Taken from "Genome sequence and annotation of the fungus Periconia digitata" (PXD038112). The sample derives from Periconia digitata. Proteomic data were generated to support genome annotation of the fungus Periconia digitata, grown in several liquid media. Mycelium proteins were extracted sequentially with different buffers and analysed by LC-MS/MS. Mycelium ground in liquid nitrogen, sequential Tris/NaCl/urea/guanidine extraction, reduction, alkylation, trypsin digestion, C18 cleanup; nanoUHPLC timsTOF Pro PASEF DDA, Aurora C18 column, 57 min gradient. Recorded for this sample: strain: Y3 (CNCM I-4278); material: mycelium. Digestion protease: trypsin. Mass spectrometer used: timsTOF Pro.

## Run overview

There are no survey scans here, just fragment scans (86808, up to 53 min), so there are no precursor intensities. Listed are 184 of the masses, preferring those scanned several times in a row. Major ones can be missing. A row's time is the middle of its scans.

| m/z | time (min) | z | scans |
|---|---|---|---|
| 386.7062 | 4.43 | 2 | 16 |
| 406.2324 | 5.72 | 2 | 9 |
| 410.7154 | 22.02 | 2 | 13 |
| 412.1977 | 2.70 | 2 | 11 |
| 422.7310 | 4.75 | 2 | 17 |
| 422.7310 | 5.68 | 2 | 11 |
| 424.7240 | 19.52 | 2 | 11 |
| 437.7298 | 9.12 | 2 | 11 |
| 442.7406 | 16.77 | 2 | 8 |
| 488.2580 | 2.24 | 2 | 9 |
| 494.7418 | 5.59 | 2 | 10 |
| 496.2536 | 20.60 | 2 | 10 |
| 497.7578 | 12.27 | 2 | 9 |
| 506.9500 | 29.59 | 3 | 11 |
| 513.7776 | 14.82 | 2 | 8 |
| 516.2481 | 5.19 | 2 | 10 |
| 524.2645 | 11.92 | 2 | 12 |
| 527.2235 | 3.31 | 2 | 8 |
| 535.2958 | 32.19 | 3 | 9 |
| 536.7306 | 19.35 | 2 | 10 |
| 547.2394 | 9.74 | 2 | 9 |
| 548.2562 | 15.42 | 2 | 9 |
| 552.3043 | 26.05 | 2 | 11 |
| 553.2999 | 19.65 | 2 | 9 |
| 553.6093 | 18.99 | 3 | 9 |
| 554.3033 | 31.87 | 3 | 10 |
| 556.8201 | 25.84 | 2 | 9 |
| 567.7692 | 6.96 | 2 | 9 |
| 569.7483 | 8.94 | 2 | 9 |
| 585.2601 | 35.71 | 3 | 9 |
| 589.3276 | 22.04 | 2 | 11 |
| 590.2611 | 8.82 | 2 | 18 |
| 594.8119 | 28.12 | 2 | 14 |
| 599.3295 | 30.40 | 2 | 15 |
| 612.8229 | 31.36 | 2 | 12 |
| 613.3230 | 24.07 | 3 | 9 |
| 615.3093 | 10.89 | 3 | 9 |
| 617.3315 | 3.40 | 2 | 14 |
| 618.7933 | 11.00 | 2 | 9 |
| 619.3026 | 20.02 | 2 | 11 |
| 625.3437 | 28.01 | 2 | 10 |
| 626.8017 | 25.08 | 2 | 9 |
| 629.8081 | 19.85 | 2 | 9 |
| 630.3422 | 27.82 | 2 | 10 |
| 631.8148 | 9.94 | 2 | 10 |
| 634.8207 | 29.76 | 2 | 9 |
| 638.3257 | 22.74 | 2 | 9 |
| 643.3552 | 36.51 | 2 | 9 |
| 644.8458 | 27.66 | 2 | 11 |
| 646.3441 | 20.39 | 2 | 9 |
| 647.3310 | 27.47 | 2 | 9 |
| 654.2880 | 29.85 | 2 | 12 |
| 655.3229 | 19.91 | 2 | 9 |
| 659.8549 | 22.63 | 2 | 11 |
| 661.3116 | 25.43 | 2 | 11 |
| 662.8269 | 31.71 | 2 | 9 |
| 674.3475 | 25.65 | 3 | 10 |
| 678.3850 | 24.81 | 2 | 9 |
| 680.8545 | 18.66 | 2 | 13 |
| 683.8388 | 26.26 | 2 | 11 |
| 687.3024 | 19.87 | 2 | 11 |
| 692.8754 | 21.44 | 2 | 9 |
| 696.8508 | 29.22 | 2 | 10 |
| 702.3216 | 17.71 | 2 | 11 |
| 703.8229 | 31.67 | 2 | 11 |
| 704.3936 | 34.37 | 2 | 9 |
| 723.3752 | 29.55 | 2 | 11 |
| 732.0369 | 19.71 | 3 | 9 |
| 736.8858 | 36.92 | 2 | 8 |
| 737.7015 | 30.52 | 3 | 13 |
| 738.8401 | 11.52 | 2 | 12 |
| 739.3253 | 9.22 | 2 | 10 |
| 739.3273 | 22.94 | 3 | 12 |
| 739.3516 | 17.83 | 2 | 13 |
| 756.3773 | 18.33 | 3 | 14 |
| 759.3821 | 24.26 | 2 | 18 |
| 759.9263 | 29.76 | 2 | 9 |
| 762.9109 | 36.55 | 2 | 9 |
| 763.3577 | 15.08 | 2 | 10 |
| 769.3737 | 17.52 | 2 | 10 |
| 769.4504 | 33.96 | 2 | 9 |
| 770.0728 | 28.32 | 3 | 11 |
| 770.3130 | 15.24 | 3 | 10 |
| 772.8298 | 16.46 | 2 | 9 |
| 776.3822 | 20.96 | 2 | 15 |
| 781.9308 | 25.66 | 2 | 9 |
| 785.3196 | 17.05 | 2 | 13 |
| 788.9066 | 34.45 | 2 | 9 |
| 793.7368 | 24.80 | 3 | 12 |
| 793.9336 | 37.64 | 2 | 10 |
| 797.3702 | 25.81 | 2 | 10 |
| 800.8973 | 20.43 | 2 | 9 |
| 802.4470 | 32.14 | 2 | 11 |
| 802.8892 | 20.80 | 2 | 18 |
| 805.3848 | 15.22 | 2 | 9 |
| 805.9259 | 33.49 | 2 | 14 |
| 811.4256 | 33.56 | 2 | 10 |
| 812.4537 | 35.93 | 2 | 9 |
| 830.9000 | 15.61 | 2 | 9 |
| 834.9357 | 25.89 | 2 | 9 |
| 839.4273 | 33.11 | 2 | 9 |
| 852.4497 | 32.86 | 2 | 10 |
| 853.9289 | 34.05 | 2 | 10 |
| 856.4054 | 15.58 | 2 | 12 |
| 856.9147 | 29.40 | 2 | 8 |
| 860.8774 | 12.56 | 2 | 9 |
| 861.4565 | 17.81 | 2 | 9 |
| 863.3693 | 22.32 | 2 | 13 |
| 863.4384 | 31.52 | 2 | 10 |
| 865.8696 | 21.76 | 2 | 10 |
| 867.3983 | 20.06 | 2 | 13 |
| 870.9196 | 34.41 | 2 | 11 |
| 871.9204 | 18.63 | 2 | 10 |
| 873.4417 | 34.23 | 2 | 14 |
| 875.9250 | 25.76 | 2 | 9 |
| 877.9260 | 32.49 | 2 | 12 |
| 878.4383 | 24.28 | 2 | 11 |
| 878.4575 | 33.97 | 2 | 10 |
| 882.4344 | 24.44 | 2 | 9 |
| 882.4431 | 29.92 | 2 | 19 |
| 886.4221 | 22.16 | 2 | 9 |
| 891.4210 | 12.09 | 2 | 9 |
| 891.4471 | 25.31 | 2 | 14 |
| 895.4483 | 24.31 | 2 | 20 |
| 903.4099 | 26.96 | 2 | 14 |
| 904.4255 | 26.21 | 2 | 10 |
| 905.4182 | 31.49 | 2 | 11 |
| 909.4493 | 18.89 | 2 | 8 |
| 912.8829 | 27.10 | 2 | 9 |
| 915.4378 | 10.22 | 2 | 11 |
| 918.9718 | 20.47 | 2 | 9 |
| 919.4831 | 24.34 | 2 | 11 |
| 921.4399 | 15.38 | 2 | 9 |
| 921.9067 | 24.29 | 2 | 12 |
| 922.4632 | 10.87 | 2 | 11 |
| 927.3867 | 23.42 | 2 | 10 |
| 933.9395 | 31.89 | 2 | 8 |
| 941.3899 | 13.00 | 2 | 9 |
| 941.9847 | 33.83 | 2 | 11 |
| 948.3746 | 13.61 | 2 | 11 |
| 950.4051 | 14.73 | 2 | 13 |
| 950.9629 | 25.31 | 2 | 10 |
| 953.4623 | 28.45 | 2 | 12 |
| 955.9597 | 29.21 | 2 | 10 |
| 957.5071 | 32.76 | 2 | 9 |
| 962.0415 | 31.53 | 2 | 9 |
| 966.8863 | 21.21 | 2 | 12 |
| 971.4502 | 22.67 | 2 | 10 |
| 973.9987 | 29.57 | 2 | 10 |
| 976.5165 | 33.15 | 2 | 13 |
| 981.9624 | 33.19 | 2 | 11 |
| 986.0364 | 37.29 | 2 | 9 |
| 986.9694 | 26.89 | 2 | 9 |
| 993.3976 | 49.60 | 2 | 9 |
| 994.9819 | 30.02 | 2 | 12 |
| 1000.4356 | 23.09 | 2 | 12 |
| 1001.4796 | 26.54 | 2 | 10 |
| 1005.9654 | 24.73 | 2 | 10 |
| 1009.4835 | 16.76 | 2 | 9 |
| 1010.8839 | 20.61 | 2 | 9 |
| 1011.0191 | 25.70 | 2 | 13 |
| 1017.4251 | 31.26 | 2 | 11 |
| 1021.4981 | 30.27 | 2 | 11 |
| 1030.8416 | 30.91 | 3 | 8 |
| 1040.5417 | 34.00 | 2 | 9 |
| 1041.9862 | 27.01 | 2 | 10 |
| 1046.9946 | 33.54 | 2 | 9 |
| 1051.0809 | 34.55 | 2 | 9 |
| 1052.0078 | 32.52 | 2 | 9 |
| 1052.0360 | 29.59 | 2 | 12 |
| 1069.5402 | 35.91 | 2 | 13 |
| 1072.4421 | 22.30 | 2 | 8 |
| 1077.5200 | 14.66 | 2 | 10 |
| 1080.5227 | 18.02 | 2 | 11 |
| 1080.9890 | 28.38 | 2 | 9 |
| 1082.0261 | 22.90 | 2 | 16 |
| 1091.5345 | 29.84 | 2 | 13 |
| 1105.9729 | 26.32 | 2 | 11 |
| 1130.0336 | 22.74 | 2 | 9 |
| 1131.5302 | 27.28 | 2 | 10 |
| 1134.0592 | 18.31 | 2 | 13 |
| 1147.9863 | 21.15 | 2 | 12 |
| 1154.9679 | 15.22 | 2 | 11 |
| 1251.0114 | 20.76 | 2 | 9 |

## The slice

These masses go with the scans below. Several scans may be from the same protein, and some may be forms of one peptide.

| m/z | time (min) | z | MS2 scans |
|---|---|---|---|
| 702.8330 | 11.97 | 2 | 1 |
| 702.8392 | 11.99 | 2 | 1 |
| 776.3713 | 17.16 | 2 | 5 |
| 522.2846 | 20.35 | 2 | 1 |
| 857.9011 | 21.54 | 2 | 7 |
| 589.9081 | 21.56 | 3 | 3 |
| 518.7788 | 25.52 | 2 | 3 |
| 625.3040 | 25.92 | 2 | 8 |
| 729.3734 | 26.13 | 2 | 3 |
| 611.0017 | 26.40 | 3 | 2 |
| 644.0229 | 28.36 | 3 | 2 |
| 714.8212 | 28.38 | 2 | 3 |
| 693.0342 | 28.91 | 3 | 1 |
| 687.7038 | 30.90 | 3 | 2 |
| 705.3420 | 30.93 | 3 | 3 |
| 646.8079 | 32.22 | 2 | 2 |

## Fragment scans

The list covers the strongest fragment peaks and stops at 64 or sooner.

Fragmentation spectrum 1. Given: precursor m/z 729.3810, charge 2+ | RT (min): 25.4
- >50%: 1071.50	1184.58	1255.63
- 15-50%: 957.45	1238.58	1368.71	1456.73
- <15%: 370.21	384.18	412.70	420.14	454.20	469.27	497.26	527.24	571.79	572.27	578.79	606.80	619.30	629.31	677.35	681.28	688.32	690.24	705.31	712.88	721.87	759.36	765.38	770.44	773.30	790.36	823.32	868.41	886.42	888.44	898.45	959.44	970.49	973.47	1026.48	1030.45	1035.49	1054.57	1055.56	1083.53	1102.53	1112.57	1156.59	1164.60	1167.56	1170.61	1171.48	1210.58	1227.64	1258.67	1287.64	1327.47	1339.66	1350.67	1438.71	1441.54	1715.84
Peaks accounted for:
ion	m/z
y8	770.44
b6	688.32
b8	886.42
b9	957.45
b10	1071.50
b11	1184.58
b12	1255.63
b13	1368.71
b7-H2O 2+	384.18
b8-H2O	868.41
b10-H2O 2+	527.24
b11-NH3	1167.56
b12-NH3	1238.58
b12-H2O 2+	619.30
a11	1156.59
ANIA internal	370.21
Best candidate: IRDDTSPTANIAIA
P(correct): 99%
Protein: mitochondrial processing peptidase (PDIGIT_LOCUS12868, A0A9W4UPE9)

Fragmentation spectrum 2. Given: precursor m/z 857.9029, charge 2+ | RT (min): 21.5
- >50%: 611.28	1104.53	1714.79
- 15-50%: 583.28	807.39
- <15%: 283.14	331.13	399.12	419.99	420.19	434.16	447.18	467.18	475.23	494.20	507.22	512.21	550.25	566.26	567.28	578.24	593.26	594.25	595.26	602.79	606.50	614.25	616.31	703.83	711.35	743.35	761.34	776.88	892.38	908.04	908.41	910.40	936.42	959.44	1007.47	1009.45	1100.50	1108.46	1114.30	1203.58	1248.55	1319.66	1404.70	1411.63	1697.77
Peaks accounted for:
ion	m/z
y7	807.39
y9	1007.47
y10	1104.53
y11	1203.58
y13	1404.70
b4	512.21
b5	611.28
b8	908.41
b4-H2O	494.20
b5-H2O	593.26
b5-NH3	594.25
parent	1714.79
Best candidate: YFSNVPAEPQNYSAK
P(correct): 90%
Protein: mitochondrial processing peptidase (PDIGIT_LOCUS12868, A0A9W4UPE9)

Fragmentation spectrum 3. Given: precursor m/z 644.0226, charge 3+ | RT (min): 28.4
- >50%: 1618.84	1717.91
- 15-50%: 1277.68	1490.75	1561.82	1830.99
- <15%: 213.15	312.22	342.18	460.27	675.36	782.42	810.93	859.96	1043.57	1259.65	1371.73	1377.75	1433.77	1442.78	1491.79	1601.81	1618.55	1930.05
Peaks accounted for:
ion	m/z
y4	460.27
y9	1043.57
y11	1277.68
y13	1433.77
y15	1561.82
y16	1618.84
y17	1717.91
y18	1830.99
b2	213.15
y11-H2O	1259.65
y16-NH3	1601.81
parent	1930.05
Best candidate: VLVGAGGVPHQQLVDLAEK
P(correct): 90%
Protein: mitochondrial processing peptidase (PDIGIT_LOCUS12868, A0A9W4UPE9)

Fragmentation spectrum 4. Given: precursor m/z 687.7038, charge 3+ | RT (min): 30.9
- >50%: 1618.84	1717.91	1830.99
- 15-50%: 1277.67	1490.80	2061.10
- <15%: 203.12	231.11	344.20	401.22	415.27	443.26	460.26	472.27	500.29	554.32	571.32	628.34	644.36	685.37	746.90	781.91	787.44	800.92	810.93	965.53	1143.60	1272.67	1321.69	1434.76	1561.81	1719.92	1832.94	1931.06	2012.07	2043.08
Relative to scan 3, this peptide measures about 131.04 Da heavier. Shared peaks include that scan's y11, y15, y16, y17 and y18. Moved by the same mass: scan 3's b2 to 344.20 (b3 here).
Peaks accounted for:
ion	m/z
y7	787.44
y11	1277.67
y14	1490.80
y15	1561.81
y16	1618.84
y17	1717.91
y18	1830.99
y19 2+	965.53
b3	344.20
b4	443.26
b5	500.29
b6	571.32
b7	628.34
b8	685.37
y16-H2O 2+	800.92
a2	203.12
a4	415.27
parent	2061.10
Best candidate: MVLVGAGGVPHQQLVDLAEK
P(correct): 90%
Protein: mitochondrial processing peptidase (PDIGIT_LOCUS12868, A0A9W4UPE9)

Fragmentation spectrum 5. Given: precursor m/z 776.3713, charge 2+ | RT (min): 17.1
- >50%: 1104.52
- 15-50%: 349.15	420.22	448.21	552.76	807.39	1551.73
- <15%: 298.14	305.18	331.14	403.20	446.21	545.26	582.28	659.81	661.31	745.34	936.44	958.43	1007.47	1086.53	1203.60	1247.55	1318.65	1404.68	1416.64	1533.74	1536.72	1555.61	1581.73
Compared with scan 2, the neutral mass is about 163.06 Da lighter. The peaks in common include that scan's y7, y9, y10 and y13. Moved by the same mass: that scan's b4 to 349.15 (b3 here), b5 to 448.21 (b4 here), b8 to 745.34 (b7 here).
Peaks accounted for:
ion	m/z
y3	305.18
y5	582.28
y7	807.39
y8	936.44
y9	1007.47
y10	1104.52
y10 2+	552.76
y11	1203.60
y13	1404.68
b3	349.15
b4	448.21
b5	545.26
b7	745.34
b11	1247.55
y10-H2O	1086.53
b3-H2O	331.14
a4	420.22
parent	1551.73
PAE internal	298.14
Best candidate: FSNVPAEPQNYSAK
P(correct): 99%
Protein: mitochondrial processing peptidase (PDIGIT_LOCUS12868, A0A9W4UPE9)

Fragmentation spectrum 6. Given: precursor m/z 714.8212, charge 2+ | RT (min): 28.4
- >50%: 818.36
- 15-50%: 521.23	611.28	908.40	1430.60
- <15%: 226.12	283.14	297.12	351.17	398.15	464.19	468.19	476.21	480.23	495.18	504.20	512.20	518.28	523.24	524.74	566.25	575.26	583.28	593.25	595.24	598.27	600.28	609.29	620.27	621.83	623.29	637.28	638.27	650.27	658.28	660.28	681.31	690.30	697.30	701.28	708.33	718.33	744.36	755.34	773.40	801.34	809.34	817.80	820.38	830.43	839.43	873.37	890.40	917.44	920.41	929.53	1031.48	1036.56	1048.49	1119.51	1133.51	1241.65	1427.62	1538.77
Relative to scan 2, this peptide measures about 286.16 Da lighter. Shared peaks include scan 2's b4, b5 and b8. Moved by the same mass: that scan's y7 to 521.23 (y4 here), y10 to 818.36 (y7 here).
Peaks accounted for:
ion	m/z
y4	521.23
y5	650.27
y7	818.36
y8	917.44
y9	1031.48
b4	512.20
b5	611.28
b6	708.33
b8	908.40
b10	1133.51
y4-NH3	504.20
y7-NH3	801.34
b4-NH3	495.18
b8-H2O	890.40
a2	283.14
a5	583.28
Best candidate: YFSNVPAEPQNY
P(correct): 99%
Protein: mitochondrial processing peptidase (PDIGIT_LOCUS12868, A0A9W4UPE9)

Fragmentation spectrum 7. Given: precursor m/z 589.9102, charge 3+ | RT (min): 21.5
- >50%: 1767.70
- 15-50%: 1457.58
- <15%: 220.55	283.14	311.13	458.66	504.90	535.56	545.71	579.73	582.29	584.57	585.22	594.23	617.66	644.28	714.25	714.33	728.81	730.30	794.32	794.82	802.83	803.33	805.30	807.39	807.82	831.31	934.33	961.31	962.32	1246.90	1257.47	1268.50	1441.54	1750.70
Peaks accounted for:
ion	m/z
y5	582.29
y7	807.39
y13	1457.58
y14 2+	802.83
b2	311.13
b8	961.31
y5-NH3 2+	283.14
y14-NH3 2+	794.32
parent	1767.70
y14-NH3 2+ M+1	794.82
y14 2+ M+1	803.33
Best candidate: YFSNVPAEPQNYSAK, carrying an iron(III) ion in place of three protons (+52.911 Da) at an undetermined site
P(correct): 40%
Protein: mitochondrial processing peptidase (PDIGIT_LOCUS12868, A0A9W4UPE9), if the peptide is right

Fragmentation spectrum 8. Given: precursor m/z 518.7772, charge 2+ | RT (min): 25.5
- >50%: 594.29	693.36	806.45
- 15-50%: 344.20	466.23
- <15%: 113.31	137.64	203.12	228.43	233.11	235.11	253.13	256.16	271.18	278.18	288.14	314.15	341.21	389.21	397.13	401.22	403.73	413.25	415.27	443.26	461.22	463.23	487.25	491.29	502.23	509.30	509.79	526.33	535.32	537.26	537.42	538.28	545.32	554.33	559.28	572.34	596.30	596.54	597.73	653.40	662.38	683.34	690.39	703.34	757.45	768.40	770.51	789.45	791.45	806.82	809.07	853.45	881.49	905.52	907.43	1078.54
Relative to scan 4, this peptide measures about 1024.55 Da lighter. Shared peaks include that scan's b3 and b4. Moved by the same mass: scan 4's y11 to 253.13 (y2 here), y16 to 594.29 (y7 here), y17 to 693.36 (y8 here), y18 to 806.45 (y9 here).
Peaks accounted for:
ion	m/z
y2	253.13
y5	466.23
y7	594.29
y8	693.36
y9	806.45
y9 2+	403.73
y10	905.52
b3	344.20
b4	443.26
b10	881.49
a2	203.12
a4	415.27
Best candidate: MVLVGAGGVPH
P(correct): 99%
Protein: mitochondrial processing peptidase (PDIGIT_LOCUS12868, A0A9W4UPE9)

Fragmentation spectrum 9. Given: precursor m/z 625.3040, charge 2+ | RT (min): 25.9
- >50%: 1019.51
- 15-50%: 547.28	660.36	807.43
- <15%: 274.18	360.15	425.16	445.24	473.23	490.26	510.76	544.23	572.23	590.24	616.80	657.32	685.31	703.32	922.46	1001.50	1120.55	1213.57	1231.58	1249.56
Peaks accounted for:
ion	m/z
y2	274.18
y4	490.26
y5	547.28
y6	660.36
y7	807.43
y8	922.46
y9	1019.51
y10	1120.55
b5	590.24
b6	703.32
y4-NH3	473.23
y9-H2O	1001.50
b4-H2O	425.16
b5-H2O	572.23
b6-H2O	685.31
parent-NH3 2+	616.80
PDF internal	360.15
Best candidate: ETPDFIGSEVR
P(correct): 99%
Protein: mitochondrial processing peptidase (PDIGIT_LOCUS12868, A0A9W4UPE9)

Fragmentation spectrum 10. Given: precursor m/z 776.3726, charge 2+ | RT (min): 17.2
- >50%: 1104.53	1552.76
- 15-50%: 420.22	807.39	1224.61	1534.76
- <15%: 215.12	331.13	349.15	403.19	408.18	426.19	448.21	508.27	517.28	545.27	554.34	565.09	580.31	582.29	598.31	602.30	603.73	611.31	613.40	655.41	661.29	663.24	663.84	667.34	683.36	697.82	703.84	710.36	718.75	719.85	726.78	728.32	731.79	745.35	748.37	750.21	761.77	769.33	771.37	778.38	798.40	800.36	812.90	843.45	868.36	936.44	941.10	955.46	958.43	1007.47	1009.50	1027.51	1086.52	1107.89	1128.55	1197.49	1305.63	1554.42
Same precursor as scan 5 and at about the same time. Shared peaks include scan 5's b4, b5, b7, y5, y7, y8, y9 and y10.
Peaks accounted for:
ion	m/z
y5	582.29
y7	807.39
y8	936.44
y9	1007.47
y10	1104.53
y11 2+	602.30
b3	349.15
b4	448.21
b5	545.27
b7	745.35
y10-H2O	1086.52
b3-H2O	331.13
b7-NH3	728.32
a4	420.22
PQNYSA internal	661.29
Best candidate: FSNVPAEPQNYSAK
P(correct): 90%
Protein: mitochondrial processing peptidase (PDIGIT_LOCUS12868, A0A9W4UPE9)

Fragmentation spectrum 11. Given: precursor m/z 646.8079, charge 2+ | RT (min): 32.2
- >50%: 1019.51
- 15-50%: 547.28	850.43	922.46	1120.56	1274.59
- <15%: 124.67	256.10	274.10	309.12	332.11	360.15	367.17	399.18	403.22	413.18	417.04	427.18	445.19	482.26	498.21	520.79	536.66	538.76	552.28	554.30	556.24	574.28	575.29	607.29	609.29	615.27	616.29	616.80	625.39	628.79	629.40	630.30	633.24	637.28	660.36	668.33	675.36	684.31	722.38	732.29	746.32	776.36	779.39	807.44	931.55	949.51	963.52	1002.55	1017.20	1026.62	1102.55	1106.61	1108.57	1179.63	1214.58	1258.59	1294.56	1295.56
Relative to scan 9, the neutral mass is about 43.01 Da heavier. The peaks in common include scan 9's y5, y6, y7, y8, y9 and y10. Shifted by that mass: that scan's b5 to 633.24, b6 to 746.32.
Peaks accounted for:
ion	m/z
y3	403.22
y5	547.28
y6	660.36
y7	807.44
y8	922.46
y9	1019.51
y10	1120.56
b2	274.10
b5	633.24
b6	746.32
y10-H2O	1102.55
y10-NH3 2+	552.28
b2-H2O	256.10
PDF internal	360.15
Best candidate: [+43.0058]-ETPDFIGSEVR
P(correct): 90%
Protein: mitochondrial processing peptidase (PDIGIT_LOCUS12868, A0A9W4UPE9)

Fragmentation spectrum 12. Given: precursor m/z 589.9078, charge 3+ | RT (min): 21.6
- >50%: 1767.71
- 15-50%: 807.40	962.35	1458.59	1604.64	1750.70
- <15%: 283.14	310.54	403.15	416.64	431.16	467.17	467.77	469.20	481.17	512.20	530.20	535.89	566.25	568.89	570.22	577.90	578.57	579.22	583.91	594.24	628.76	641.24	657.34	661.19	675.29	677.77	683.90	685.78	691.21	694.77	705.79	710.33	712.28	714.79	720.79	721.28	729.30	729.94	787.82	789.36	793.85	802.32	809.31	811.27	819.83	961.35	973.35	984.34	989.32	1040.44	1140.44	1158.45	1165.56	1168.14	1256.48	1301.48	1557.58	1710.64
Peaks accounted for:
ion	m/z
y7	807.40
y10 2+	579.22
y11 2+	628.76
y12 2+	685.78
y13 2+	729.30
y14	1604.64
y5-NH3 2+	283.14
y10-H2O 2+	570.22
parent-H2O 3+	583.91
parent	1767.71
Best candidate: YFSNVPAEPQNYSAK with an iron(III) ion in place of three protons (+52.911 Da) (unlocalised)
P(correct): 40%
Protein: mitochondrial processing peptidase (PDIGIT_LOCUS12868, A0A9W4UPE9), if the peptide is right

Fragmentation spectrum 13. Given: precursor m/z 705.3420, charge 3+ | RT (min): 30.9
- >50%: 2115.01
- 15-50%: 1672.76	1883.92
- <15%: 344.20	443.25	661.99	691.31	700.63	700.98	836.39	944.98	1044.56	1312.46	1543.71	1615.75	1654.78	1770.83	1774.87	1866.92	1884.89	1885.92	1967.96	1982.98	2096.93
Peaks accounted for:
ion	m/z
y14	1543.71
y16 2+	836.39
y17	1770.83
y18	1883.92
y19	1982.98
b3	344.20
b16	1654.78
b19	1967.96
y4-NH3	443.25
y18-NH3	1866.92
Best candidate: MVLVGAGGVPHQQLVDLAEK with an iron(III) ion in place of three protons (+52.911 Da) (unlocalised)
P(correct): 40%
Protein: mitochondrial processing peptidase (PDIGIT_LOCUS12868, A0A9W4UPE9), if the peptide is right

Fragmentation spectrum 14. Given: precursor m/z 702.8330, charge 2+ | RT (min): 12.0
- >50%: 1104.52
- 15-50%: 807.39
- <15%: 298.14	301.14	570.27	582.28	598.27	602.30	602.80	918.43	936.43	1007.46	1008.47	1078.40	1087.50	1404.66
Compared with scan 5, this peptide measures about 147.08 Da lighter. The peaks in common include that scan's y5, y7, y8, y9 and y10. Shifted by that mass: scan 5's b4 to 301.14 (b3 here), b7 to 598.27 (b6 here).
Peaks accounted for:
ion	m/z
y5	582.28
y7	807.39
y8	936.43
y9	1007.46
y10	1104.52
y11 2+	602.30
b3	301.14
b6	598.27
y8-H2O	918.43
y10-NH3	1087.50
parent	1404.66
y9 M+1	1008.47
Best candidate: SNVPAEPQNYSAK
P(correct): 99%
Protein: mitochondrial processing peptidase (PDIGIT_LOCUS12868, A0A9W4UPE9)

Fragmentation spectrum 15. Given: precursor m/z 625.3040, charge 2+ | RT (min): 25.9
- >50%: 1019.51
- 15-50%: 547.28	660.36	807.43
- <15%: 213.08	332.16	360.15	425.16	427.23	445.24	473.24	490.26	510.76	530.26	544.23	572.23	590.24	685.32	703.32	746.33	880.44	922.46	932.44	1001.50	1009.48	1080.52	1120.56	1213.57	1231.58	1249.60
The same precursor as scan 9 and at about the same time. Recurring here: that scan's b6, y4, y5, y6, y7, y8, y9 and y10.
Peaks accounted for:
ion	m/z
y4	490.26
y5	547.28
y6	660.36
y7	807.43
y8	922.46
y9	1019.51
y10	1120.56
b5	590.24
b6	703.32
y4-NH3	473.24
y5-NH3	530.26
y9-H2O	1001.50
b2-H2O	213.08
b4-H2O	425.16
b5-H2O	572.23
b6-H2O	685.32
parent	1249.60
PDF internal	360.15
Best candidate: ETPDFIGSEVR
P(correct): 99%
Protein: mitochondrial processing peptidase (PDIGIT_LOCUS12868, A0A9W4UPE9)

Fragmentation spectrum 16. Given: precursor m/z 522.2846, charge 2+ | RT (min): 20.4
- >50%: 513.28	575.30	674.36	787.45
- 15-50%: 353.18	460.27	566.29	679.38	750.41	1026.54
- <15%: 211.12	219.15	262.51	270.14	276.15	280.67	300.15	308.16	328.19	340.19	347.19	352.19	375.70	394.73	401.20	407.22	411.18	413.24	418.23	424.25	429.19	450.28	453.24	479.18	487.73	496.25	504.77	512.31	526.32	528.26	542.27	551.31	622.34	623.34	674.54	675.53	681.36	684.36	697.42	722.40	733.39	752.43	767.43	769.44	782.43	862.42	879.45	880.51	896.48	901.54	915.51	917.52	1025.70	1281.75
Peaks accounted for:
ion	m/z
y3	347.19
y4	460.27
y5	575.30
y6	674.36
y7	787.45
y8	915.51
y7-H2O	769.44
b3-H2O	352.19
b5-H2O	566.29
b6-H2O	679.38
b7-H2O	750.41
b8-H2O	879.45
parent-H2O 2+	513.28
DLA internal	300.15
LVD internal	328.19
DLAE internal	429.19
Best candidate: QQLVDLAEK
P(correct): 99%
Protein: mitochondrial processing peptidase (PDIGIT_LOCUS12868, A0A9W4UPE9)

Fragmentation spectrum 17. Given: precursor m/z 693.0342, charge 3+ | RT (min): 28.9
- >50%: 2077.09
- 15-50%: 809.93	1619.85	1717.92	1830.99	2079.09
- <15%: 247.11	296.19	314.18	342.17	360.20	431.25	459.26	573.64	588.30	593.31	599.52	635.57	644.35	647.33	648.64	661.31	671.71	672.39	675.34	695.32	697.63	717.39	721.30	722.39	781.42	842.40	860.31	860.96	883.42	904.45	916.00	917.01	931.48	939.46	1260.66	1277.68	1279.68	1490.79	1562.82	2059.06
Relative to scan 4, the neutral mass is about 15.99 Da heavier. Shared peaks include that scan's y11, y14, y17 and y18. Shifted by that mass: that scan's b4 to 459.26.
Peaks accounted for:
ion	m/z
y11	1277.68
y13 2+	717.39
y14	1490.79
y15 2+	781.42
y16 2+	809.93
y17	1717.92
y18	1830.99
y18 2+	916.00
b2	247.11
b3	360.20
b4	459.26
y11-NH3	1260.66
parent-CH4SO 3+	671.71
Best candidate: M[+15.9949]VLVGAGGVPHQQLVDLAEK
P(correct): 90%
Protein: mitochondrial processing peptidase (PDIGIT_LOCUS12868, A0A9W4UPE9)

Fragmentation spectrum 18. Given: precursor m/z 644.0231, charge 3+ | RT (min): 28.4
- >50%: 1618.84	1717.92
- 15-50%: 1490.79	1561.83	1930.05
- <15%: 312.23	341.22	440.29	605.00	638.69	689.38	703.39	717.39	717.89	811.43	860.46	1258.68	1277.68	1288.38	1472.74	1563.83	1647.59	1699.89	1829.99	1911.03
The same precursor as scan 3 and at about the same time. Recurring here: scan 3's y11, y15, y16 and y17.
Peaks accounted for:
ion	m/z
y11	1277.68
y13 2+	717.39
y14	1490.79
y15	1561.83
y16	1618.84
y17	1717.92
b3	312.23
b5	440.29
y17-H2O	1699.89
QLV internal	341.22
PHQQLV internal	703.39
Best candidate: VLVGAGGVPHQQLVDLAEK
P(correct): 90%
Protein: mitochondrial processing peptidase (PDIGIT_LOCUS12868, A0A9W4UPE9)

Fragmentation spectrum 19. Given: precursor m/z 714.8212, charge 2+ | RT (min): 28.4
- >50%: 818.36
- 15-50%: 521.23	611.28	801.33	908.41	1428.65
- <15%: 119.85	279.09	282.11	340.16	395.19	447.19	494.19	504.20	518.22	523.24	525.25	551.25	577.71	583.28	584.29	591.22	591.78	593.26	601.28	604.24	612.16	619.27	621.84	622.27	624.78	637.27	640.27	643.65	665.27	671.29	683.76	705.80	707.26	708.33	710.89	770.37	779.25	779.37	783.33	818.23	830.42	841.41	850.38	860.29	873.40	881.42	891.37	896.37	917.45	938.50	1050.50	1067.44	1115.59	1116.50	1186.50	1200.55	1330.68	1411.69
The same precursor as scan 6 and at about the same time. Shared peaks include scan 6's b5, b6, b8, y4 and y7.
Peaks accounted for:
ion	m/z
y4	521.23
y7	818.36
b5	611.28
b6	708.33
b7	779.37
b8	908.41
y2-NH3	279.09
y4-NH3	504.20
y7-NH3	801.33
b4-H2O	494.19
b5-H2O	593.26
b8-NH3	891.37
b10-NH3	1116.50
a5	583.28
parent-H2O 2+	705.80
PQN internal	340.16
PAEP internal	395.19
Best candidate: YFSNVPAEPQNY
P(correct): 85%
Protein: mitochondrial processing peptidase (PDIGIT_LOCUS12868, A0A9W4UPE9)

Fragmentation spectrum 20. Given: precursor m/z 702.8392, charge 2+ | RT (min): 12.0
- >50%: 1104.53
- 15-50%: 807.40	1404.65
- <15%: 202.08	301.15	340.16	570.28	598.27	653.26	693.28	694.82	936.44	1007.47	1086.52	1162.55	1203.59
Same precursor as scan 14 and at about the same time. Shared peaks include that scan's b3, b6, y7, y8, y9 and y10.
Peaks accounted for:
ion	m/z
y7	807.40
y8	936.44
y9	1007.47
y10	1104.53
y11	1203.59
b2	202.08
b3	301.15
b6	598.27
y10-H2O	1086.52
a6	570.28
PQN internal	340.16
Best candidate: SNVPAEPQNYSAK
P(correct): 90%
Protein: mitochondrial processing peptidase (PDIGIT_LOCUS12868, A0A9W4UPE9)

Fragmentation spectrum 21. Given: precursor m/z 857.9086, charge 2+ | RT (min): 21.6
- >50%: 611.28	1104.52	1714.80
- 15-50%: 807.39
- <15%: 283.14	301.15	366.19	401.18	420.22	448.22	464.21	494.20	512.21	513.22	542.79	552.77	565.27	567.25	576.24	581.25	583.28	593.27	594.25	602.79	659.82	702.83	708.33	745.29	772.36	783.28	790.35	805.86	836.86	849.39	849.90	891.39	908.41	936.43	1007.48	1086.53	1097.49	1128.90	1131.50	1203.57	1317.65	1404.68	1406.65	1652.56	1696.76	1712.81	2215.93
Same precursor as scan 2 and at about the same time. The peaks in common include scan 2's b4, b5, b8, y7, y9, y10 and y13.
Peaks accounted for:
ion	m/z
y7	807.39
y8	936.43
y9	1007.48
y10	1104.52
y10 2+	552.77
y12	1317.65
y13	1404.68
b4	512.21
b5	611.28
b6	708.33
b8	908.41
y5-NH3	565.27
y10-H2O	1086.53
b4-H2O	494.20
b5-H2O	593.27
b5-NH3	594.25
b8-NH3	891.39
a5	583.28
parent-NH3 2+	849.39
parent	1714.80
SNV-H2O internal	283.14
SNV internal	301.15
FSNV internal	448.22
Best candidate: YFSNVPAEPQNYSAK
P(correct): 99%
Protein: mitochondrial processing peptidase (PDIGIT_LOCUS12868, A0A9W4UPE9)

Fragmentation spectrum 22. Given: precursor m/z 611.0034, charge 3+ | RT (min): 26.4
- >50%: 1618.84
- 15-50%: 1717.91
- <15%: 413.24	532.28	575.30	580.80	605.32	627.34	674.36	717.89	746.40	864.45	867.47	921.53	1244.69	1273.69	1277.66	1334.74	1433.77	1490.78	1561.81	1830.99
Compared with scan 3, this peptide measures about 99.06 Da lighter. Recurring here: that scan's y11, y13, y15, y16 and y17.
Peaks accounted for:
ion	m/z
y5	575.30
y6	674.36
y11	1277.66
y13	1433.77
y14	1490.78
y15	1561.81
y16	1618.84
y17	1717.91
parent-NH3 3+	605.32
parent	1830.99
Best candidate: LVGAGGVPHQQLVDLAEK
P(correct): 90%
Protein: mitochondrial processing peptidase (PDIGIT_LOCUS12868, A0A9W4UPE9)

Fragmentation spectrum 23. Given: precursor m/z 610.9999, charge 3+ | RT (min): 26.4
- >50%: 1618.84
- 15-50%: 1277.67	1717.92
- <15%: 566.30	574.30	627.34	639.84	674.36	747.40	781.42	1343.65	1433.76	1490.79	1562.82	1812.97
The same precursor as scan 22 and at about the same time. Shared peaks include scan 22's y6, y11, y13, y14, y16 and y17.
Peaks accounted for:
ion	m/z
y6	674.36
y11	1277.67
y13	1433.76
y14	1490.79
y15 2+	781.42
y16	1618.84
y17	1717.92
Best candidate: LVGAGGVPHQQLVDLAEK
P(correct): 90%
Protein: mitochondrial processing peptidase (PDIGIT_LOCUS12868, A0A9W4UPE9)

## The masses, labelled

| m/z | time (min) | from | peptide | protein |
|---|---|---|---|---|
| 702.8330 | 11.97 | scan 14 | SNVPAEPQNYSAK | mitochondrial processing peptidase (A0A9W4UPE9) |
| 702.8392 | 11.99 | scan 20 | SNVPAEPQNYSAK | mitochondrial processing peptidase (A0A9W4UPE9) |
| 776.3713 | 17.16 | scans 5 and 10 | FSNVPAEPQNYSAK | mitochondrial processing peptidase (A0A9W4UPE9) |
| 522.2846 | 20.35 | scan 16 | QQLVDLAEK | mitochondrial processing peptidase (A0A9W4UPE9) |
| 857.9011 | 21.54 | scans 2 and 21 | YFSNVPAEPQNYSAK | mitochondrial processing peptidase (A0A9W4UPE9) |
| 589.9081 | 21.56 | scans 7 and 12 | YFSNVPAEPQNYSAK with an iron(III) ion in place of three protons (+52.911 Da); the site is not settled (only a guess) | mitochondrial processing peptidase (A0A9W4UPE9), if the peptide is right |
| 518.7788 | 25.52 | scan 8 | MVLVGAGGVPH | mitochondrial processing peptidase (A0A9W4UPE9) |
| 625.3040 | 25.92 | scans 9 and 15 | ETPDFIGSEVR | mitochondrial processing peptidase (A0A9W4UPE9) |
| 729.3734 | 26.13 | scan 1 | IRDDTSPTANIAIA | mitochondrial processing peptidase (A0A9W4UPE9) |
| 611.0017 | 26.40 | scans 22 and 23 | LVGAGGVPHQQLVDLAEK | mitochondrial processing peptidase (A0A9W4UPE9) |
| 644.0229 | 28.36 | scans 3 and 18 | VLVGAGGVPHQQLVDLAEK | mitochondrial processing peptidase (A0A9W4UPE9) |
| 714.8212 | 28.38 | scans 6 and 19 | YFSNVPAEPQNY | mitochondrial processing peptidase (A0A9W4UPE9) |
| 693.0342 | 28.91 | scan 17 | M[+15.9949]VLVGAGGVPHQQLVDLAEK | mitochondrial processing peptidase (A0A9W4UPE9) |
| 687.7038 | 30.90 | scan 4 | MVLVGAGGVPHQQLVDLAEK | mitochondrial processing peptidase (A0A9W4UPE9) |
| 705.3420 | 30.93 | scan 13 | MVLVGAGGVPHQQLVDLAEK, carrying an iron(III) ion in place of three protons (+52.911 Da) at an undetermined site (only a guess) | mitochondrial processing peptidase (A0A9W4UPE9), if the peptide is right |
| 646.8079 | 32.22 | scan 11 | [+43.0058]-ETPDFIGSEVR | mitochondrial processing peptidase (A0A9W4UPE9) |

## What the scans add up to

- Scans 1, 2, 3, 4, 5, 6, 8, 9, 10, 11, 14, 15, 16, 17, 18, 19, 20, 21, 22 and 23: 11 peptides of mitochondrial processing peptidase (PDIGIT_LOCUS12868, A0A9W4UPE9). These scans cover residues 227-261 and 269-293 of its 484 residues. Scans 7, 12 and 13 may belong here too.